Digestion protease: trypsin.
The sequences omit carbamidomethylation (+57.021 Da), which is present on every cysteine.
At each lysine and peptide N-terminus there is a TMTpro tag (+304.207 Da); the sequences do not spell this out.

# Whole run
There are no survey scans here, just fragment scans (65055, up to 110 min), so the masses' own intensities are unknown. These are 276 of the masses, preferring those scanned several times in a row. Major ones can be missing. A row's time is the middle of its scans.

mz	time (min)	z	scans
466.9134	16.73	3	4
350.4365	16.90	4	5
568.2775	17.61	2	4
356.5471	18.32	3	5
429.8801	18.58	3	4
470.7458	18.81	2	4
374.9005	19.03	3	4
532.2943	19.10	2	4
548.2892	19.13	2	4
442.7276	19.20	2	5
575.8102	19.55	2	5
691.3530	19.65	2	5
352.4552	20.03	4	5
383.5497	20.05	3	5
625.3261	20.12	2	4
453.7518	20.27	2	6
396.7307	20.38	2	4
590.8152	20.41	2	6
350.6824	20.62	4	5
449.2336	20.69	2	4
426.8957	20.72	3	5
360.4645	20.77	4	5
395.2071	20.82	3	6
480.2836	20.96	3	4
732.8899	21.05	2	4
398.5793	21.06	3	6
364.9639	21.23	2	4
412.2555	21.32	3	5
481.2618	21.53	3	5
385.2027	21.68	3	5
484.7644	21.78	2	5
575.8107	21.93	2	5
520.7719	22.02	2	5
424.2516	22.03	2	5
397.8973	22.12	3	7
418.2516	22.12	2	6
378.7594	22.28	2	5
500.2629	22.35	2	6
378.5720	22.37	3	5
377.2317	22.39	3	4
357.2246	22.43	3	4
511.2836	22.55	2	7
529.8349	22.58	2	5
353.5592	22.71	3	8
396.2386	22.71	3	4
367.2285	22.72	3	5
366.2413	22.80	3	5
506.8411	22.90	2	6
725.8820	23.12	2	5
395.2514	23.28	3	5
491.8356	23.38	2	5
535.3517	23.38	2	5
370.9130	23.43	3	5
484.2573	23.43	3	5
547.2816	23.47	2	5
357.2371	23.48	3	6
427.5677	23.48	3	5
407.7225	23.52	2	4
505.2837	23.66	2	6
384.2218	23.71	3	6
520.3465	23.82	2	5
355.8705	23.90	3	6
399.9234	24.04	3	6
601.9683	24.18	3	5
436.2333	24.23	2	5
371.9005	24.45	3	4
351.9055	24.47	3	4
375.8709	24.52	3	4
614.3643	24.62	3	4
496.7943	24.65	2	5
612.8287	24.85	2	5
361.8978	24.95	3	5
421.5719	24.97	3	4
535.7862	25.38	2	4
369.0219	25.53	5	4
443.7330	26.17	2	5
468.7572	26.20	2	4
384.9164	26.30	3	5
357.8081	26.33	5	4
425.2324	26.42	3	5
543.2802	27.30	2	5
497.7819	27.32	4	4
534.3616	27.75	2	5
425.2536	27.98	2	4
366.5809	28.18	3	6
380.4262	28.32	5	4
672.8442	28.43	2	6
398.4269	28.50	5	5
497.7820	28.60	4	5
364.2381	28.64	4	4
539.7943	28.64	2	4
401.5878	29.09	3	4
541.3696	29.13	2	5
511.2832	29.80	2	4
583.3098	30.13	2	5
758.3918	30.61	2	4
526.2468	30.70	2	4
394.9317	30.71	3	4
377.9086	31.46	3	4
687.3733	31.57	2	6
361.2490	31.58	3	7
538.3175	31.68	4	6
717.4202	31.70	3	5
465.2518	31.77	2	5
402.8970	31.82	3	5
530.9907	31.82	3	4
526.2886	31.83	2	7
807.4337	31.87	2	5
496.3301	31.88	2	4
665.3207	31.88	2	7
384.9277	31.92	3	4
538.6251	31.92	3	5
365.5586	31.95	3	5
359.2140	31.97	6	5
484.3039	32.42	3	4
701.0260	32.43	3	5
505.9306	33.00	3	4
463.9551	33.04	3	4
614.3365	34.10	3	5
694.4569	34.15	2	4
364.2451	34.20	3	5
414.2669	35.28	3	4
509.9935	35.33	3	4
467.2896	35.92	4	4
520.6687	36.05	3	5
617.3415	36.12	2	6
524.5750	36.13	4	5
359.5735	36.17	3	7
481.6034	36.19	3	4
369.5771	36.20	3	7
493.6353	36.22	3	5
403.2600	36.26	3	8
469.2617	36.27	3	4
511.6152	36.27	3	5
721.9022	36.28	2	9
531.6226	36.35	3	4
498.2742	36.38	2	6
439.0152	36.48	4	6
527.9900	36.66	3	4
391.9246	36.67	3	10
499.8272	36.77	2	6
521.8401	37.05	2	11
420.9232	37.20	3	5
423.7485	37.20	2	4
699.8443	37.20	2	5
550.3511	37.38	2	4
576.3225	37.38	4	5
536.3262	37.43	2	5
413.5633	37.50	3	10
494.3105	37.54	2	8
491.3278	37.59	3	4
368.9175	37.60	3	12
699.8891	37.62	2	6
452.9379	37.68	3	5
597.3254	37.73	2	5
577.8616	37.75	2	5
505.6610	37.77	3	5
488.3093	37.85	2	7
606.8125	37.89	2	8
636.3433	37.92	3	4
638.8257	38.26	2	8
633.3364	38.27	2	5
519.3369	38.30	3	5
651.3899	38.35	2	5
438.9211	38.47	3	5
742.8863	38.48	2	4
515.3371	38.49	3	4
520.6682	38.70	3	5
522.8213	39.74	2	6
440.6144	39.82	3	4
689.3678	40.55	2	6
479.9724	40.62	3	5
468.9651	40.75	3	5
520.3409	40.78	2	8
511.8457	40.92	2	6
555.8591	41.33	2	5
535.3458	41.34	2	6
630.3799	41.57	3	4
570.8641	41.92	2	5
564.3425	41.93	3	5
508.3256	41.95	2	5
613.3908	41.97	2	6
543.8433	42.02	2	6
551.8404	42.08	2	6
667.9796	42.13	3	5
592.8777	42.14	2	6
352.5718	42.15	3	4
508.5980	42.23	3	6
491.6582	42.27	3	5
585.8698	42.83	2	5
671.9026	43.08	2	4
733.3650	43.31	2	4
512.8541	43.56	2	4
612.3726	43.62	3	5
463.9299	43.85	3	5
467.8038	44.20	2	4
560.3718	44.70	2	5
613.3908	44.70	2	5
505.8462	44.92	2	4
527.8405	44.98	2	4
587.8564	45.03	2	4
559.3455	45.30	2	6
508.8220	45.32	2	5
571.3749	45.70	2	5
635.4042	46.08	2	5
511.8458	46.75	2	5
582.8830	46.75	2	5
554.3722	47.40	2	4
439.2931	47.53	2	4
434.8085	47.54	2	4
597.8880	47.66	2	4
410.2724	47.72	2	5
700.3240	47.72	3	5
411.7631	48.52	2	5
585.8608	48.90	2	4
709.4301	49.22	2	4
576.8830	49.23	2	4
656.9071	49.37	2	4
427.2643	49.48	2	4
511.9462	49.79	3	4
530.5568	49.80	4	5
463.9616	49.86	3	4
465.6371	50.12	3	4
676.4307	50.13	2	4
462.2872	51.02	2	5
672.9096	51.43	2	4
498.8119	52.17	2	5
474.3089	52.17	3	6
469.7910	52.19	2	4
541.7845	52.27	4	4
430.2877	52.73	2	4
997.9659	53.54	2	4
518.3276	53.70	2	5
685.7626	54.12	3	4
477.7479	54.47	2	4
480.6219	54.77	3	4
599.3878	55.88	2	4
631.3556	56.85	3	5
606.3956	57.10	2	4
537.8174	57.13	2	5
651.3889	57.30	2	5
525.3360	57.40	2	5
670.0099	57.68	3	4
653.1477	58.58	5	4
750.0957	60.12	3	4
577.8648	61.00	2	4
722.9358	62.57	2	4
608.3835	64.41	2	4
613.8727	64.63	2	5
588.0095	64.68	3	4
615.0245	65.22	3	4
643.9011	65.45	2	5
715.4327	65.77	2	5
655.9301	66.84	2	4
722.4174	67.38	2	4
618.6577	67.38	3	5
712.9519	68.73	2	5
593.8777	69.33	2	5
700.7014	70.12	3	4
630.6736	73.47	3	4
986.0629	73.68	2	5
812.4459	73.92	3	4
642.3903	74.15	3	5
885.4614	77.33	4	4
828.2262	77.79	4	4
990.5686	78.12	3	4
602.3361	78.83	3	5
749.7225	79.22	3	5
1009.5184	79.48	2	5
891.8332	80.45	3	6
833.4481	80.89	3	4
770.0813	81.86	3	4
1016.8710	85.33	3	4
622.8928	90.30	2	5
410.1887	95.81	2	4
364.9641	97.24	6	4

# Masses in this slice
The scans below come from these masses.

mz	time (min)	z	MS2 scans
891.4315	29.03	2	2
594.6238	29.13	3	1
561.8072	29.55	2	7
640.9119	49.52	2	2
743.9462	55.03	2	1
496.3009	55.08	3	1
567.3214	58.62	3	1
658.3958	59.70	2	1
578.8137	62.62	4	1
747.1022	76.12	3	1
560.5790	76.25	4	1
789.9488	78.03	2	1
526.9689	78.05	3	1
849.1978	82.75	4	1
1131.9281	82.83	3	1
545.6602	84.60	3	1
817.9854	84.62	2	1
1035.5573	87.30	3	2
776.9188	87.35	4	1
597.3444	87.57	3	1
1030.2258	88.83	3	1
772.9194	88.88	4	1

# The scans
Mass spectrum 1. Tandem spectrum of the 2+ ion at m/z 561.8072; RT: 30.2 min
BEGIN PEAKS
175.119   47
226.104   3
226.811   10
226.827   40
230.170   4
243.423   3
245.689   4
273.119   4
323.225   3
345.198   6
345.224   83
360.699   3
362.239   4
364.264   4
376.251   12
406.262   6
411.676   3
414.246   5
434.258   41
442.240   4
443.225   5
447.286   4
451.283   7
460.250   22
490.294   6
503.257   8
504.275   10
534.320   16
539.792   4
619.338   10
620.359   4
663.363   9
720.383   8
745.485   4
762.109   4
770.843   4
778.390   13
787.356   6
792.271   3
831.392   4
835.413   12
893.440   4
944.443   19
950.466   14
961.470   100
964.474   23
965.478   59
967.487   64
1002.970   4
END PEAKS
Matched peaks: y1 = 175.119, y3 = 345.224, y4 = 460.250, b1 = 376.251, b2 = 447.286, b3 = 534.320, b4 = 663.363, b5 = 778.390, b6 = 835.413, y4-H2O = 442.240, y4-NH3 = 443.225
Best hit: AASEN[+0.9840]GIR [firm]

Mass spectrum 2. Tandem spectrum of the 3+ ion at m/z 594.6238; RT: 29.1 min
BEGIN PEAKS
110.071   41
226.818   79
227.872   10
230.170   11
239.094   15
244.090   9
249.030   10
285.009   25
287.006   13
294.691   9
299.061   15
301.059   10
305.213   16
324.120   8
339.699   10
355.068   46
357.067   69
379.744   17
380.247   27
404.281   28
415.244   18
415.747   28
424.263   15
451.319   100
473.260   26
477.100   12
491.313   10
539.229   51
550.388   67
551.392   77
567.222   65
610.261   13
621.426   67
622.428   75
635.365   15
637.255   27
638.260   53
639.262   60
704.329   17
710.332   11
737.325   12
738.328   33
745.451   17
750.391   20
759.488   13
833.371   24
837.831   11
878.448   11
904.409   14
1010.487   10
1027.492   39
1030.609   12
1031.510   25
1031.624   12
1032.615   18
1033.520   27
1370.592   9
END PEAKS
Matched peaks: y6 = 704.329, y7 = 833.371, y8 = 904.409, b1 = 404.281, b2 = 491.313, b4 = 635.365, b5 = 750.391, b6 = 878.448, intact tag = 305.213
Best hit: VSGSDQAENANTER [good]

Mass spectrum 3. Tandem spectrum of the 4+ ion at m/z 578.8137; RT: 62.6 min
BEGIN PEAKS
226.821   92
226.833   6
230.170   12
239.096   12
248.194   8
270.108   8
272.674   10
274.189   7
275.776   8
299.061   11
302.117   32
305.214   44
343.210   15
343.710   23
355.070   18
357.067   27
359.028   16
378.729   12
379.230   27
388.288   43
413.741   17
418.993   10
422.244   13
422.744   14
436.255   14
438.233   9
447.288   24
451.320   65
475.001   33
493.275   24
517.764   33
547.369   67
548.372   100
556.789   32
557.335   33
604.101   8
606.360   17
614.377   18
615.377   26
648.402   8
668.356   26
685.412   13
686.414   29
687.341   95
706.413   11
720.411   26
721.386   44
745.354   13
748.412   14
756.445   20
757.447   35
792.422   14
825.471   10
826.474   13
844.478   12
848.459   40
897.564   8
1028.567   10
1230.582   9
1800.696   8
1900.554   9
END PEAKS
Matched peaks: y6 = 687.341, b1 = 436.255, b2 = 493.275, b3 = 606.360, b4 = 721.386, b5 = 792.422, b8^2 = 720.411, intact tag = 305.214
Best hit: MGLDATNKWPGETQR [firm]

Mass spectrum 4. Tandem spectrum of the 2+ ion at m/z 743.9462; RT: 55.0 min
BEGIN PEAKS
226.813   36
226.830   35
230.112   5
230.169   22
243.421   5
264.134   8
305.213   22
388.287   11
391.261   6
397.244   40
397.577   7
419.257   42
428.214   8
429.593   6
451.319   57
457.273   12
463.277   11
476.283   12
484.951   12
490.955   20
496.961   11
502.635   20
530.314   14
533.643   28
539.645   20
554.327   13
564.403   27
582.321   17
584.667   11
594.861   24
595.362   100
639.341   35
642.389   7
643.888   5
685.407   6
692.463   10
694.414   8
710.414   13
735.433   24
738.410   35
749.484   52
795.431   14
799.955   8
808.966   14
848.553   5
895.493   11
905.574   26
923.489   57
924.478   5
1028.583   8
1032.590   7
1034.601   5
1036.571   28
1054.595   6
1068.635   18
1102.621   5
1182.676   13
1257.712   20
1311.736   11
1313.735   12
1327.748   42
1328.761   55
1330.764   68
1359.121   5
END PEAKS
Matched peaks: y1 = 451.319, y2 = 564.403, y3 = 692.463, y4 = 749.484, y5 = 848.553, y6 = 905.574, y7 = 1068.635, b1 = 419.257, b2 = 582.321, b3 = 639.341, b4 = 738.410, b5 = 795.431, b6 = 923.489, b7 = 1036.571, a1 = 391.261, a2 = 554.327, a4 = 710.414, a6 = 895.493, precursor-NH3^2 = 735.433, intact tag = 305.213
Best hit: NYGVGQIK [firm]

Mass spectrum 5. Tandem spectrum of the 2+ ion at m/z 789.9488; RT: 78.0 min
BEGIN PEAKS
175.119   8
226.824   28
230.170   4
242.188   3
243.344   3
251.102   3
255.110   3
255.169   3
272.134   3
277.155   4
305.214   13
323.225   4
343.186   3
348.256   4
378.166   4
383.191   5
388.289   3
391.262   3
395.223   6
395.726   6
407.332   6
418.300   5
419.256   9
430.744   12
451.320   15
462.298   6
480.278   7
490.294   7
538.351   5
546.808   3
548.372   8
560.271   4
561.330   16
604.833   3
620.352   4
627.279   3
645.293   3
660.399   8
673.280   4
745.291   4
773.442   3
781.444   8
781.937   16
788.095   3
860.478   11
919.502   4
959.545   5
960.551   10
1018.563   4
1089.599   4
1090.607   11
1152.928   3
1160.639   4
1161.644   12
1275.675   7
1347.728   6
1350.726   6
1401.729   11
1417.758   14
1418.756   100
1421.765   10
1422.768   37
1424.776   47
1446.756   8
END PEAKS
Matched peaks: y1 = 175.119, y5 = 620.352, y8 = 919.502, y9 = 1018.563, y10 = 1089.599, y11 = 1160.639, b1 = 419.256, b2 = 490.294, b3 = 561.330, b4 = 660.399, b6 = 860.478, b7 = 959.545, y2-NH3 = 272.134, a1 = 391.262, a2 = 462.298, intact tag = 305.214
Best hit: NAAVEAVFALNR [firm]

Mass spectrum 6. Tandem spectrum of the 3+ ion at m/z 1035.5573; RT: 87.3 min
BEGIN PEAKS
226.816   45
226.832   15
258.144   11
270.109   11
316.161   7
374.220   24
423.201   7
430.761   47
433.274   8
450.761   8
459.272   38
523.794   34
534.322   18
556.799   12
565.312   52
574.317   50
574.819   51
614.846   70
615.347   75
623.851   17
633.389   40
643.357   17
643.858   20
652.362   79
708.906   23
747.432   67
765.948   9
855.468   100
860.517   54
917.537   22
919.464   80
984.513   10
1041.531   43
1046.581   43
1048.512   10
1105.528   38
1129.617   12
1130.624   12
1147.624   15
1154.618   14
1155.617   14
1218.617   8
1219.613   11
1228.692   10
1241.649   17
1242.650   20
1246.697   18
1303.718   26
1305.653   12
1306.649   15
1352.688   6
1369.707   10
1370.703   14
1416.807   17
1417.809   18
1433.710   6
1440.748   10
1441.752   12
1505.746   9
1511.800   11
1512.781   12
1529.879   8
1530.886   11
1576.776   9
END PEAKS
Matched peaks: y3 = 423.201, y8 = 919.464, y9 = 1048.512, y10 = 1105.528, y11 = 1218.617, y12 = 1305.653, y13 = 1433.710, b2 = 433.274, b3 = 534.322, b4 = 633.389, b5 = 747.432, b6 = 860.517, b7 = 917.537, b8 = 1046.581, b9 = 1147.624, b10 = 1246.697, b11 = 1303.718, b12 = 1416.807, b13 = 1529.879, y8-CH4SO = 855.468, y9-CH4SO = 984.513, y10-CH4SO = 1041.531, y11-CH4SO = 1154.618, y12-CH4SO = 1241.649, y13-CH4SO = 1369.707, y14-CH4SO = 1440.748, b9-H2O = 1129.617, b10-H2O = 1228.692, TVG internal = 258.144, b9-H2O isotope = 1130.624, y11-CH4SO isotope = 1155.617, y11 isotope = 1219.613, y12-CH4SO isotope = 1242.650, y12 isotope = 1306.649, y13-CH4SO isotope = 1370.703, b12 isotope = 1417.809, y14-CH4SO isotope = 1441.752, b13 isotope = 1530.886
Best hit: GATVNLGETVGIIAAQSIGEPGTQLTM[+15.9949]R [firm]

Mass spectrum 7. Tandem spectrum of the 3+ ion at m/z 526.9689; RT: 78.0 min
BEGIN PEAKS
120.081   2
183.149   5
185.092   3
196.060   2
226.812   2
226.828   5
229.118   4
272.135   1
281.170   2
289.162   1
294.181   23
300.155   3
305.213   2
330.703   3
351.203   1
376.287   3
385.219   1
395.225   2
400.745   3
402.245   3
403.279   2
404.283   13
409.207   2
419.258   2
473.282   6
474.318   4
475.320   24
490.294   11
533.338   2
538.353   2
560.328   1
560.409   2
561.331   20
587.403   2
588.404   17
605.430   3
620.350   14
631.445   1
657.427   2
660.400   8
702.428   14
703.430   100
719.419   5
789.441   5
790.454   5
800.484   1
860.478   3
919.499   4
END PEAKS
The same neutral mass as scan 5, at another charge and at about the same time. The peaks in common include that scan's b1, b2, b3, b4, b6, y5 and y8.
Matched peaks: y2 = 289.162, y3 = 402.245, y4 = 473.282, y5 = 620.350, y6 = 719.419, y7 = 790.454, y8 = 919.499, b1 = 419.258, b2 = 490.294, b3 = 561.331, b4 = 660.400, b5 = 789.441, b6 = 860.478, y2-NH3 = 272.135, y3-NH3 = 385.219, a3 = 533.338, AVE internal = 300.155, immonium F = 120.081, intact tag = 305.213
Best hit: NAAVEAVFALNR [firm]

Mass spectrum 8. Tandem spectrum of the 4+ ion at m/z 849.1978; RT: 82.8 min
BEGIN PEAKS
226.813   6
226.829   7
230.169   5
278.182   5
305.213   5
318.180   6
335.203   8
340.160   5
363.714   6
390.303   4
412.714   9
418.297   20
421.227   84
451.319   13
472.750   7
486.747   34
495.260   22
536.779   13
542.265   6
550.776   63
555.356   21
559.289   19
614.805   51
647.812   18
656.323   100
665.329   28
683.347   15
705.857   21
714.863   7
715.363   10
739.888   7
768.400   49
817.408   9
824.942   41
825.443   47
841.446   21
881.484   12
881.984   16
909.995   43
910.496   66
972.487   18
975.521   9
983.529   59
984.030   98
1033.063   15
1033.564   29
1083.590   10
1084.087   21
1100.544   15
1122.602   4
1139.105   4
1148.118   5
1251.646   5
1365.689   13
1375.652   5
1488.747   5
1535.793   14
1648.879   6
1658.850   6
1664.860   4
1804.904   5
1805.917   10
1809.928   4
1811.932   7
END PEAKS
Matched peaks: y1 = 451.319, y6 = 1122.602, y7 = 1251.646, y8 = 1365.689, y8^2 = 683.347, y9^2 = 739.888, y10 = 1535.793, y10^2 = 768.400, y11 = 1648.879, y11^2 = 824.942, y12^2 = 881.484, y13^2 = 909.995, y14^2 = 983.529, y15^2 = 1033.063, y16^2 = 1083.590, y23^2 = 1488.747, b1 = 418.297, b2 = 555.356, b2^2 = 278.182, b3^2 = 335.203, b4^2 = 363.714, b5 = 841.446, b5^2 = 421.227, b6 = 972.487, b6^2 = 486.747, b7 = 1100.544, b7^2 = 550.776, b8^2 = 614.805, b9^2 = 665.329, b10^2 = 714.863, y17-NH3^2 = 1139.105, b5-NH3^2 = 412.714, b7-NH3^2 = 542.265, b9-H2O^2 = 656.323, b10-H2O^2 = 705.857, a1 = 390.303, FGI internal = 318.180, intact tag = 305.213, b10^2 isotope = 715.363, y11^2 isotope = 825.443, y12^2 isotope = 881.984, y13^2 isotope = 910.496, y14^2 isotope = 984.030, y15^2 isotope = 1033.564, y16^2 isotope = 1084.087
Best hit: IHNGDMQQTVFGILGINEEEQREK [firm]

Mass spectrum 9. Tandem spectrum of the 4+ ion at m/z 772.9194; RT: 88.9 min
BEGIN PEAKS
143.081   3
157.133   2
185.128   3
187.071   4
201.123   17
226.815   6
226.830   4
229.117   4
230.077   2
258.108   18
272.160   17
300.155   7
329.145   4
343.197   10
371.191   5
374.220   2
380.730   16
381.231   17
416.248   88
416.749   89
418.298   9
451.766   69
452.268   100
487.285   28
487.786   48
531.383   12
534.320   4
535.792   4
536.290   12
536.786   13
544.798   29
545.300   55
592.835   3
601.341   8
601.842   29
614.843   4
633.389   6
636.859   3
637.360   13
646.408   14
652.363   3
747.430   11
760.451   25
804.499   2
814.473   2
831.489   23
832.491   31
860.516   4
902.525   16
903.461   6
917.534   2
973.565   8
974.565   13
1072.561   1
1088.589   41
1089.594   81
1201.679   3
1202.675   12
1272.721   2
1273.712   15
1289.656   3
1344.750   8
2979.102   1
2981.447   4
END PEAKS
Against scan 6, this peptide measures about 16.00 Da lighter. The peaks in common include scan 6's b3, b4, b5, b6 and b7. Shifted by that mass: that scan's y8 to 903.461, y12 to 1289.656.
Matched peaks: y8 = 903.461, y12 = 1289.656, b3 = 534.320, b4 = 633.389, b5 = 747.430, b6 = 860.516, b7 = 917.534
Best hit: GATVNLGETVGIIAAQSIGEPGTQLTMR [good]

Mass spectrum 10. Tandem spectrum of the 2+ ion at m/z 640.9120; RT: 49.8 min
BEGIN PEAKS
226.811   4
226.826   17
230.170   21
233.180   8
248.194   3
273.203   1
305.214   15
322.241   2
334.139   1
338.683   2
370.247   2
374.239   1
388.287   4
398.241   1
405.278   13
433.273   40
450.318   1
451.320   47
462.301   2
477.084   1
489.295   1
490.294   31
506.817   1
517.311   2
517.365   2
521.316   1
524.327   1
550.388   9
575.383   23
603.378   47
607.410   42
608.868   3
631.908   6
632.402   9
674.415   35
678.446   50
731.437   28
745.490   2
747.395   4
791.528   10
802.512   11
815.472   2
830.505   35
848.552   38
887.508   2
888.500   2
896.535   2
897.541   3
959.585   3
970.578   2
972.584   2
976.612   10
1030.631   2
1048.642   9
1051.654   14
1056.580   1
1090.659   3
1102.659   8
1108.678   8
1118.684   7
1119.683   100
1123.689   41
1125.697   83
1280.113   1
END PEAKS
Matched peaks: y1 = 451.320, y2 = 550.388, y3 = 607.410, y4 = 678.446, y5 = 791.528, y6 = 848.552, b1 = 433.273, b2 = 490.294, b3 = 603.378, b4 = 674.415, b5 = 731.437, b6 = 830.505, a1 = 405.278, a2 = 462.301, a3 = 575.383, a6 = 802.512, precursor-H2O^2 = 631.908, precursor-NH3^2 = 632.402, intact tag = 305.214
Best hit: QGIAGVK [firm]

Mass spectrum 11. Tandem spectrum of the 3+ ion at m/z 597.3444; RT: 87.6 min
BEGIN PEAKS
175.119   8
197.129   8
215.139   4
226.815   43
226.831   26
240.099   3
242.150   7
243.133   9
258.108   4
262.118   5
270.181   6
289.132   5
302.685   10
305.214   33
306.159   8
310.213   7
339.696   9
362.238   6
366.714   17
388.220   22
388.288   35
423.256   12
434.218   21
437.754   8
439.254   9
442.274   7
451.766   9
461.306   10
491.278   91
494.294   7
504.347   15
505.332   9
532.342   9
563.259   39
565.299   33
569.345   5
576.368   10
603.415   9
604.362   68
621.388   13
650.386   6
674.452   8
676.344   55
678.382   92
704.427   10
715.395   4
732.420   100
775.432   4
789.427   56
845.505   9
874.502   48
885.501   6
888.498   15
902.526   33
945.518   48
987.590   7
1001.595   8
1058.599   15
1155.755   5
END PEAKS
Matched peaks: y1 = 175.119, y2 = 306.159, y3 = 434.218, y4 = 563.259, y5 = 676.344, y6 = 789.427, y7 = 888.498, y8 = 945.518, y9 = 1058.599, b1 = 362.238, b2 = 491.278, b3 = 604.362, b4 = 732.420, b5 = 845.505, b6 = 902.526, b7 = 1001.595, y2-NH3 = 289.132, b4-NH3 = 715.395, b6-NH3 = 885.501, a3 = 576.368, a4 = 704.427, EL-CO internal = 215.139, EQ-H2O internal = 240.099, LQ internal = 242.150, EL internal = 243.133, EQ internal = 258.108, LGV internal = 270.181, intact tag = 305.214
Best hit: GELQLGVLIEQMR [firm]

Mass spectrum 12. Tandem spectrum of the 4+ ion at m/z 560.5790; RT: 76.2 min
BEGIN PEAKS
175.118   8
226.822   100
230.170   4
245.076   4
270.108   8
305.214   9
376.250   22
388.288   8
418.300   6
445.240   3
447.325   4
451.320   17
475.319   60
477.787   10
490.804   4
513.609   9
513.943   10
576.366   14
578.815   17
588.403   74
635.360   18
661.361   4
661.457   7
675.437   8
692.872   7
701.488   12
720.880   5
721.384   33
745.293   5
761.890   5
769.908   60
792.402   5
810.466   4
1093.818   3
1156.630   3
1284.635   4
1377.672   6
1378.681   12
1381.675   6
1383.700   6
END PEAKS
Matched peaks: y1 = 175.118, y5^2 = 477.787, y7 = 1156.630, y7^2 = 578.815, y8^2 = 635.360, y9^2 = 692.872, y10^2 = 721.384, y11^2 = 769.908, y11^3 = 513.609, b1 = 376.250, b2 = 475.319, b3 = 588.403, b4 = 701.488, a2 = 447.325, DE internal = 245.076, PGD internal = 270.108, intact tag = 305.214, y11^3 isotope = 513.943
Best hit: AVLLPGDLSDEKFAR [firm]

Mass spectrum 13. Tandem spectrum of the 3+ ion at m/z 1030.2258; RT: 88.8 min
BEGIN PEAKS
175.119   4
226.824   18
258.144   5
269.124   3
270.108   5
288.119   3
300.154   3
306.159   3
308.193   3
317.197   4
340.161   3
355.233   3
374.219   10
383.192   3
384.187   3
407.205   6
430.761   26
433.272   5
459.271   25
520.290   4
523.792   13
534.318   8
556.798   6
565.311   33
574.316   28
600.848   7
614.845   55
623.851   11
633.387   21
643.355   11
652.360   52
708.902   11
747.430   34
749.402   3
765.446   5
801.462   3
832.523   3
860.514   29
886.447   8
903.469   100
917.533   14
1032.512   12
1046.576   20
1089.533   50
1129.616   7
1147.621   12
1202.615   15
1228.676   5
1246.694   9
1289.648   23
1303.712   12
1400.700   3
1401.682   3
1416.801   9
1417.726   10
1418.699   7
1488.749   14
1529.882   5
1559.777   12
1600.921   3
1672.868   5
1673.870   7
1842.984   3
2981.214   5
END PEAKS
Same neutral mass as scan 9, at another charge and at about the same time. Recurring here: that scan's b3, b4, b5, b6, b7, y8 and y12.
Matched peaks: y1 = 175.119, y2 = 306.159, y3 = 407.205, y4 = 520.290, y6 = 749.402, y8 = 903.469, y9 = 1032.512, y10 = 1089.533, y11 = 1202.615, y12 = 1289.648, y14 = 1488.749, y15 = 1559.777, y16 = 1672.868, y18 = 1842.984, b2 = 433.272, b3 = 534.318, b4 = 633.387, b5 = 747.430, b6 = 860.514, b7 = 917.533, b8 = 1046.576, b9 = 1147.621, b10 = 1246.694, b11 = 1303.712, b12 = 1416.801, b13 = 1529.882, b14 = 1600.921, y8-NH3 = 886.447, b9-H2O = 1129.616, b10-H2O = 1228.676, a6 = 832.523, TVG internal = 258.144, GET-H2O internal = 270.108, GET internal = 288.119, LGE internal = 300.154, GIIA internal = 355.233, PGTQ internal = 384.187, y16 isotope = 1673.870
Best hit: GATVNLGETVGIIAAQSIGEPGTQLTMR [firm]

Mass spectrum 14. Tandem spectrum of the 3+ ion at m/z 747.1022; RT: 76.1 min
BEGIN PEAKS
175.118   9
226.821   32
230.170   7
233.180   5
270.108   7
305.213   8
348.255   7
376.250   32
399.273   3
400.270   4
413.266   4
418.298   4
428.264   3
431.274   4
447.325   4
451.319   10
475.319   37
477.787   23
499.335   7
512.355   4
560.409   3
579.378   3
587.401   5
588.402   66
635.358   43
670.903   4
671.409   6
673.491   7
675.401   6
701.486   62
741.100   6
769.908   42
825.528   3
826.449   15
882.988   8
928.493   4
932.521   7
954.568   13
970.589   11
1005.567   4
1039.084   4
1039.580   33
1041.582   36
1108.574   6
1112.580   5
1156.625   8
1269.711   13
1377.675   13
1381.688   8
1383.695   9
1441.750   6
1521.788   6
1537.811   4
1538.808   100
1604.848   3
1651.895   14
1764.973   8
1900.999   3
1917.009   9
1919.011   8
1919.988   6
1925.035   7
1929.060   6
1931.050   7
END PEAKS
Same neutral mass as scan 12, in a different charge state and at about the same time. The peaks in common include scan 12's b2, b3, b4, y1, y5^2, y7, y8^2 and y11^2.
Matched peaks: y1 = 175.118, y4 = 825.528, y4^2 = 413.266, y5 = 954.568, y5^2 = 477.787, y7 = 1156.625, y8 = 1269.711, y8^2 = 635.358, y10 = 1441.750, y11 = 1538.808, y11^2 = 769.908, y12 = 1651.895, y12^2 = 826.449, y13 = 1764.973, y13^2 = 882.988, y14^2 = 932.521, b1 = 376.250, b2 = 475.319, b3 = 588.402, b4 = 701.486, b7 = 970.589, y11-NH3 = 1521.788, a1 = 348.255, a2 = 447.325, a3 = 560.409, a4 = 673.491, precursor-H2O^3 = 741.100, PGD internal = 270.108, intact tag = 305.213
Best hit: AVLLPGDLSDEKFAR [firm]

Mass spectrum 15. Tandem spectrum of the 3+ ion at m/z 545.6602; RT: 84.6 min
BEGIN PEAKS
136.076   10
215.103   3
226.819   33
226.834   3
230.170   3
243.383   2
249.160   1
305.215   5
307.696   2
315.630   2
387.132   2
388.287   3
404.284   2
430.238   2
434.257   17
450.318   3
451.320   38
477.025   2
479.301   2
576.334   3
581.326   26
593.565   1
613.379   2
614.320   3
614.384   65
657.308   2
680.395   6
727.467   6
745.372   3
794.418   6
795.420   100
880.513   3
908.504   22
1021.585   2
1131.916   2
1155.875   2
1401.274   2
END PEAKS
Matched peaks: y1 = 451.320, y2 = 614.384, y2^2 = 307.696, y3 = 727.467, b1 = 434.257, b2 = 581.326, b3 = 680.395, b4 = 795.420, b5 = 908.504, b6 = 1021.585, a5 = 880.513, VD internal = 215.103, immonium Y = 136.076, intact tag = 305.215
Best hit: EFVDLIYK [firm]

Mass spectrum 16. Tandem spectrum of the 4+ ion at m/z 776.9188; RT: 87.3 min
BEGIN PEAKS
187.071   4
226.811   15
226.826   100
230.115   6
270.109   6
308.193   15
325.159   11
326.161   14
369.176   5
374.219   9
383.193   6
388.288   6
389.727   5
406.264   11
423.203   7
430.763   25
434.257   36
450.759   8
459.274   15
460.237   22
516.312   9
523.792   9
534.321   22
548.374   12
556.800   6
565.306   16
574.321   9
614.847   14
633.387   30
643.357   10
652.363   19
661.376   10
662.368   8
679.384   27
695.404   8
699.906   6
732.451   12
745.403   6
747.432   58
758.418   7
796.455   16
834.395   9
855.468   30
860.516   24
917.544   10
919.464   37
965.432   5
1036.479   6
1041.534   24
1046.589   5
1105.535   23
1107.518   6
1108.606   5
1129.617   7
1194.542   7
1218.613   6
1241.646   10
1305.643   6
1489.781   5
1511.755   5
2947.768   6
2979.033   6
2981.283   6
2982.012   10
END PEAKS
The same neutral mass as scan 6, in a different charge state and at about the same time. Shared peaks include that scan's b6, b7, b8, y3, y8, y10, y11 and y12.
Matched peaks: y3 = 423.203, y6^2 = 383.193, y8 = 919.464, y8^2 = 460.237, y10 = 1105.535, y11 = 1218.613, y12 = 1305.643, b3 = 534.321, b4 = 633.387, b5 = 747.432, b6 = 860.516, b7 = 917.544, b8 = 1046.589, y7-CH4SO = 758.418, y8-CH4SO = 855.468, y10-CH4SO = 1041.534, y12-CH4SO = 1241.646, b3-H2O = 516.312, b9-H2O = 1129.617
Best hit: GATVNLGETVGIIAAQSIGEPGTQLTM[+15.9949]R [good]

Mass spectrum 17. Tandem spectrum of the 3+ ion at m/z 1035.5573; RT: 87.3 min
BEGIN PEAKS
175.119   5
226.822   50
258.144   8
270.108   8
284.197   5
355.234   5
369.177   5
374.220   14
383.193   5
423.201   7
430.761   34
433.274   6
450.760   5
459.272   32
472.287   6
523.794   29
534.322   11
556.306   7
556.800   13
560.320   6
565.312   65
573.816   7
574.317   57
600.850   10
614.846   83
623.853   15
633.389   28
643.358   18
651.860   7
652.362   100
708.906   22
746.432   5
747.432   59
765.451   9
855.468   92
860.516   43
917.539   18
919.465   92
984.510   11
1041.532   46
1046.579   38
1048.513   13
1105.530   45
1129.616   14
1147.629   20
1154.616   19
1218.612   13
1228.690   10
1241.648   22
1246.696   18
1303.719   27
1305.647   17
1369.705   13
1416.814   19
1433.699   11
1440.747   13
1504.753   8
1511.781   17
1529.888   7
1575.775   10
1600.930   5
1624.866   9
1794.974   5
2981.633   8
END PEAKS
Same precursor as scan 6 and at about the same time. Recurring here: scan 6's b13, y3, y8, y9, y10, y11, y12 and y13.
Matched peaks: y1 = 175.119, y3 = 423.201, y8 = 919.465, y9 = 1048.513, y10 = 1105.530, y11 = 1218.612, y12 = 1305.647, y13 = 1433.699, y14 = 1504.753, y15 = 1575.775, b2 = 433.274, b3 = 534.322, b4 = 633.389, b5 = 747.432, b6 = 860.516, b7 = 917.539, b8 = 1046.579, b9 = 1147.629, b10 = 1246.696, b11 = 1303.719, b12 = 1416.814, b13 = 1529.888, b14 = 1600.930, y4-CH4SO = 472.287, y8-CH4SO = 855.468, y9-CH4SO = 984.510, y10-CH4SO = 1041.532, y11-CH4SO = 1154.616, y12-CH4SO = 1241.648, y13-CH4SO = 1369.705, y14-CH4SO = 1440.747, y15-CH4SO = 1511.781, y16-CH4SO = 1624.866, y18-CH4SO = 1794.974, b9-H2O = 1129.616, b10-H2O = 1228.690, TVG internal = 258.144, GII internal = 284.197, GIIA internal = 355.234
Best hit: GATVNLGETVGIIAAQSIGEPGTQLTM[+15.9949]R [firm]

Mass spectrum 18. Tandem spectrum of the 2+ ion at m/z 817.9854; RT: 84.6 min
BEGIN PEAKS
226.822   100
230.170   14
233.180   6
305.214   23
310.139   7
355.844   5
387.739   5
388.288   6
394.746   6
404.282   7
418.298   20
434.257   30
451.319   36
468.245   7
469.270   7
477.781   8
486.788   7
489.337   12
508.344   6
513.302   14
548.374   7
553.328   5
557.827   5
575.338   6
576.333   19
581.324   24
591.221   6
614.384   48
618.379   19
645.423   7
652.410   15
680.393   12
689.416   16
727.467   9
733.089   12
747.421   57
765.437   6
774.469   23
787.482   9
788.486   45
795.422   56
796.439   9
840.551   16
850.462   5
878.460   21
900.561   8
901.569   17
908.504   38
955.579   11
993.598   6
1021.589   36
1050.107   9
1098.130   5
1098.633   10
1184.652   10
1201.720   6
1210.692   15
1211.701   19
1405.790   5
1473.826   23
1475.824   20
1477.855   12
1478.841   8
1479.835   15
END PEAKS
Same neutral mass as scan 15, in a different charge state and at about the same time. The peaks in common include that scan's b2, b3, b4, b5, b6, y1, y2 and y3.
Matched peaks: y1 = 451.319, y2 = 614.384, y3 = 727.467, y4 = 840.551, y5 = 955.579, y7 = 1201.720, b1 = 434.257, b2 = 581.324, b3 = 680.393, b4 = 795.422, b5 = 908.504, b6 = 1021.589, b7 = 1184.652, a2 = 553.328, a6 = 993.598, intact tag = 305.214
Best hit: EFVDLIYK [firm]

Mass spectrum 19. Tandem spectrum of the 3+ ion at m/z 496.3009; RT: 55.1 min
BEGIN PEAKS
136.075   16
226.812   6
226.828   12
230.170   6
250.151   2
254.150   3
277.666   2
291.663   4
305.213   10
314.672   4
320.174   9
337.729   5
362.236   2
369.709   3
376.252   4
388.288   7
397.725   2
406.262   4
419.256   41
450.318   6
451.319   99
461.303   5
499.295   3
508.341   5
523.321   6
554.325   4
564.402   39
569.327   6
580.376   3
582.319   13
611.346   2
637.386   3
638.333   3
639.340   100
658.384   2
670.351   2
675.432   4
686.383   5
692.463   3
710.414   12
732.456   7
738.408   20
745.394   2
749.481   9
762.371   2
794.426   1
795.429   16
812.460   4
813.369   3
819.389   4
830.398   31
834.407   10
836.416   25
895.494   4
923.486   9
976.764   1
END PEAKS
The same neutral mass as scan 4, at another charge and at about the same time. Recurring here: scan 4's b3, b4, b5, b6, y1, y2, y3 and y4.
Matched peaks: y1 = 451.319, y2 = 564.402, y3 = 692.463, y4 = 749.481, b1 = 419.256, b2 = 582.319, b3 = 639.340, b4 = 738.408, b5 = 795.429, b6 = 923.486, y3-NH3 = 675.432, y4-NH3 = 732.456, a2 = 554.325, a3 = 611.346, a4 = 710.414, a6 = 895.494, immonium Y = 136.075, intact tag = 305.213
Best hit: NYGVGQIK [firm]

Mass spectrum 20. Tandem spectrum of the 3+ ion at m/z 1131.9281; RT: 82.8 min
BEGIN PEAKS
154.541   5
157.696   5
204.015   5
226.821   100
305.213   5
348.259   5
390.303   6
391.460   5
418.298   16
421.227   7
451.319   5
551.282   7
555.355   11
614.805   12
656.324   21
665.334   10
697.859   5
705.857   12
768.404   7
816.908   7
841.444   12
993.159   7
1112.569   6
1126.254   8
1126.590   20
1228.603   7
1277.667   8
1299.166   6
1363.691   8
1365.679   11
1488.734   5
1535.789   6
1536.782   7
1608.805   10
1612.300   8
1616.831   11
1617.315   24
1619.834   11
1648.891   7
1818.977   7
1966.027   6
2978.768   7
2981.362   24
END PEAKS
Same neutral mass as scan 8, at another charge and at about the same time. The peaks in common include scan 8's b8^2, b9^2, y1, y8, y10, y10^2, y11 and y23^2.
Matched peaks: y1 = 451.319, y8 = 1365.679, y10 = 1535.789, y10^2 = 768.404, y11 = 1648.891, y13 = 1818.977, y14 = 1966.027, y23^2 = 1488.734, b1 = 418.298, b2 = 555.355, b5 = 841.444, b5^2 = 421.227, b8 = 1228.603, b8^2 = 614.805, b9^2 = 665.334, b12^2 = 816.908, b9-H2O^2 = 656.324, b10-H2O^2 = 705.857, a1 = 390.303, precursor-NH3^3 = 1126.254, intact tag = 305.213, precursor-NH3^3 isotope = 1126.590, y10 isotope = 1536.782
Best hit: IHNGDMQQTVFGILGINEEEQREK [firm]

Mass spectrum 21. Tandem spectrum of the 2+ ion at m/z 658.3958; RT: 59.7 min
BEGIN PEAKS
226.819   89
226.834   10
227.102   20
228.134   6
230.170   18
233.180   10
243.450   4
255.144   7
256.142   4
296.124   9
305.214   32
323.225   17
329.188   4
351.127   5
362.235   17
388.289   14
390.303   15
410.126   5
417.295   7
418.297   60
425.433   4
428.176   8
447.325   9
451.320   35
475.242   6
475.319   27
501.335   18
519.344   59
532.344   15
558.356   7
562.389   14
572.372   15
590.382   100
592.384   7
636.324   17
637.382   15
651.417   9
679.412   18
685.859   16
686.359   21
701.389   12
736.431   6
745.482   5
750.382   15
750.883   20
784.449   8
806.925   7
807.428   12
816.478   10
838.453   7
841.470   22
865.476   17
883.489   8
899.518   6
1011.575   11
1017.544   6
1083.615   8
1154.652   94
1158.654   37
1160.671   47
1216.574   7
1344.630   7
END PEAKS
Matched peaks: y1 = 451.320, y3 = 637.382, y4 = 784.449, y5 = 841.470, b1 = 362.235, b2 = 475.319, b3 = 532.344, b4 = 679.412, b5 = 736.431, b6 = 865.476, a2 = 447.325, a4 = 651.417, intact tag = 305.214
Best hit: GIGFGEK [firm]

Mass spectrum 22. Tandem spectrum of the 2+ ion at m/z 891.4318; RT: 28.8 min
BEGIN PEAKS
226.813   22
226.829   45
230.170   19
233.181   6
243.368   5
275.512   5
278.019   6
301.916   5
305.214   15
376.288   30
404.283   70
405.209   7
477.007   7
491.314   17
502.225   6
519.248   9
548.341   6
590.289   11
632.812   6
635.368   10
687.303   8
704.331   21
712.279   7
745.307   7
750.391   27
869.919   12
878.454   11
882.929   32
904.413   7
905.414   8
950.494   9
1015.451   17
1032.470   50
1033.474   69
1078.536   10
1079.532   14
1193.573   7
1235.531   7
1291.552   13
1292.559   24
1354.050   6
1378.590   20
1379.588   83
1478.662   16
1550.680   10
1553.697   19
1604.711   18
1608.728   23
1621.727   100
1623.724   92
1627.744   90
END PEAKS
The same neutral mass as scan 2, at another charge and at about the same time. Shared peaks include scan 2's b1, b2, b4, b5, b6, y6 and y8.
Matched peaks: y3 = 405.209, y4 = 519.248, y5 = 590.289, y6 = 704.331, y8 = 904.413, y9 = 1032.470, y12 = 1291.552, y13 = 1378.590, b1 = 404.283, b2 = 491.314, b3 = 548.341, b4 = 635.368, b5 = 750.391, b6 = 878.454, b8 = 1078.536, y4-NH3 = 502.225, y6-NH3 = 687.303, y9-NH3 = 1015.451, a1 = 376.288, precursor-NH3^2 = 882.929, intact tag = 305.214, y8 isotope = 905.414
Best hit: VSGSDQAENANTER [firm]

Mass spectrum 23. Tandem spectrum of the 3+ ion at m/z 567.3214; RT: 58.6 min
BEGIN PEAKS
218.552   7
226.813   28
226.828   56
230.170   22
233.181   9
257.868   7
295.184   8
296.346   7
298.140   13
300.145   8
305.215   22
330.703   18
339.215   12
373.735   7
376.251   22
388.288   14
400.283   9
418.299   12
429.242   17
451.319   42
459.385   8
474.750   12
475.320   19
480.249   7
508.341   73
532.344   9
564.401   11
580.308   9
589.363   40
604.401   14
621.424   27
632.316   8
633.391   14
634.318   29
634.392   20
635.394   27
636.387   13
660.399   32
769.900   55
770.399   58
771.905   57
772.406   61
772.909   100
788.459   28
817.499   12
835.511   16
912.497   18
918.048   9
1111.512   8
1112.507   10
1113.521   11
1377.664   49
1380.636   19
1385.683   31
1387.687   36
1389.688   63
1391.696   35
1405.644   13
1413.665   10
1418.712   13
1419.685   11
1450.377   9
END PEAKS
Matched peaks: y1 = 451.319, y2 = 508.341, y3 = 621.424, y5 = 912.497, b1 = 376.251, b2 = 475.320, b3 = 589.363, b4 = 660.399, b5 = 788.459, y3-NH3 = 604.401, intact tag = 305.215
Best hit: AVNAQCMIGK [firm]

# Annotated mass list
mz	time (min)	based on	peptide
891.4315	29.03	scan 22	VSGSDQAENANTER
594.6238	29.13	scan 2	VSGSDQAENANTER
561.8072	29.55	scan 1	AASEN[+0.9840]GIR
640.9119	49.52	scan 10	QGIAGVK
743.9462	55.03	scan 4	NYGVGQIK
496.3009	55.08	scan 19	NYGVGQIK
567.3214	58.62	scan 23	AVNAQCMIGK
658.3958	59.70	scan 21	GIGFGEK
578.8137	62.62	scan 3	MGLDATNKWPGETQR
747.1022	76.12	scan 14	AVLLPGDLSDEKFAR
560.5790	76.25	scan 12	AVLLPGDLSDEKFAR
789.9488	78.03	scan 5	NAAVEAVFALNR
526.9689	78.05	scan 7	NAAVEAVFALNR
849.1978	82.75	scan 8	IHNGDMQQTVFGILGINEEEQREK
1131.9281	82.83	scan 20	IHNGDMQQTVFGILGINEEEQREK
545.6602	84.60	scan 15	EFVDLIYK
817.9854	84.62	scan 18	EFVDLIYK
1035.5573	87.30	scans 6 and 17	GATVNLGETVGIIAAQSIGEPGTQLTM[+15.9949]R
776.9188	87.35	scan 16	GATVNLGETVGIIAAQSIGEPGTQLTM[+15.9949]R
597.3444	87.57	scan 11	GELQLGVLIEQMR
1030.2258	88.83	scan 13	GATVNLGETVGIIAAQSIGEPGTQLTMR
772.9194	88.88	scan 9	GATVNLGETVGIIAAQSIGEPGTQLTMR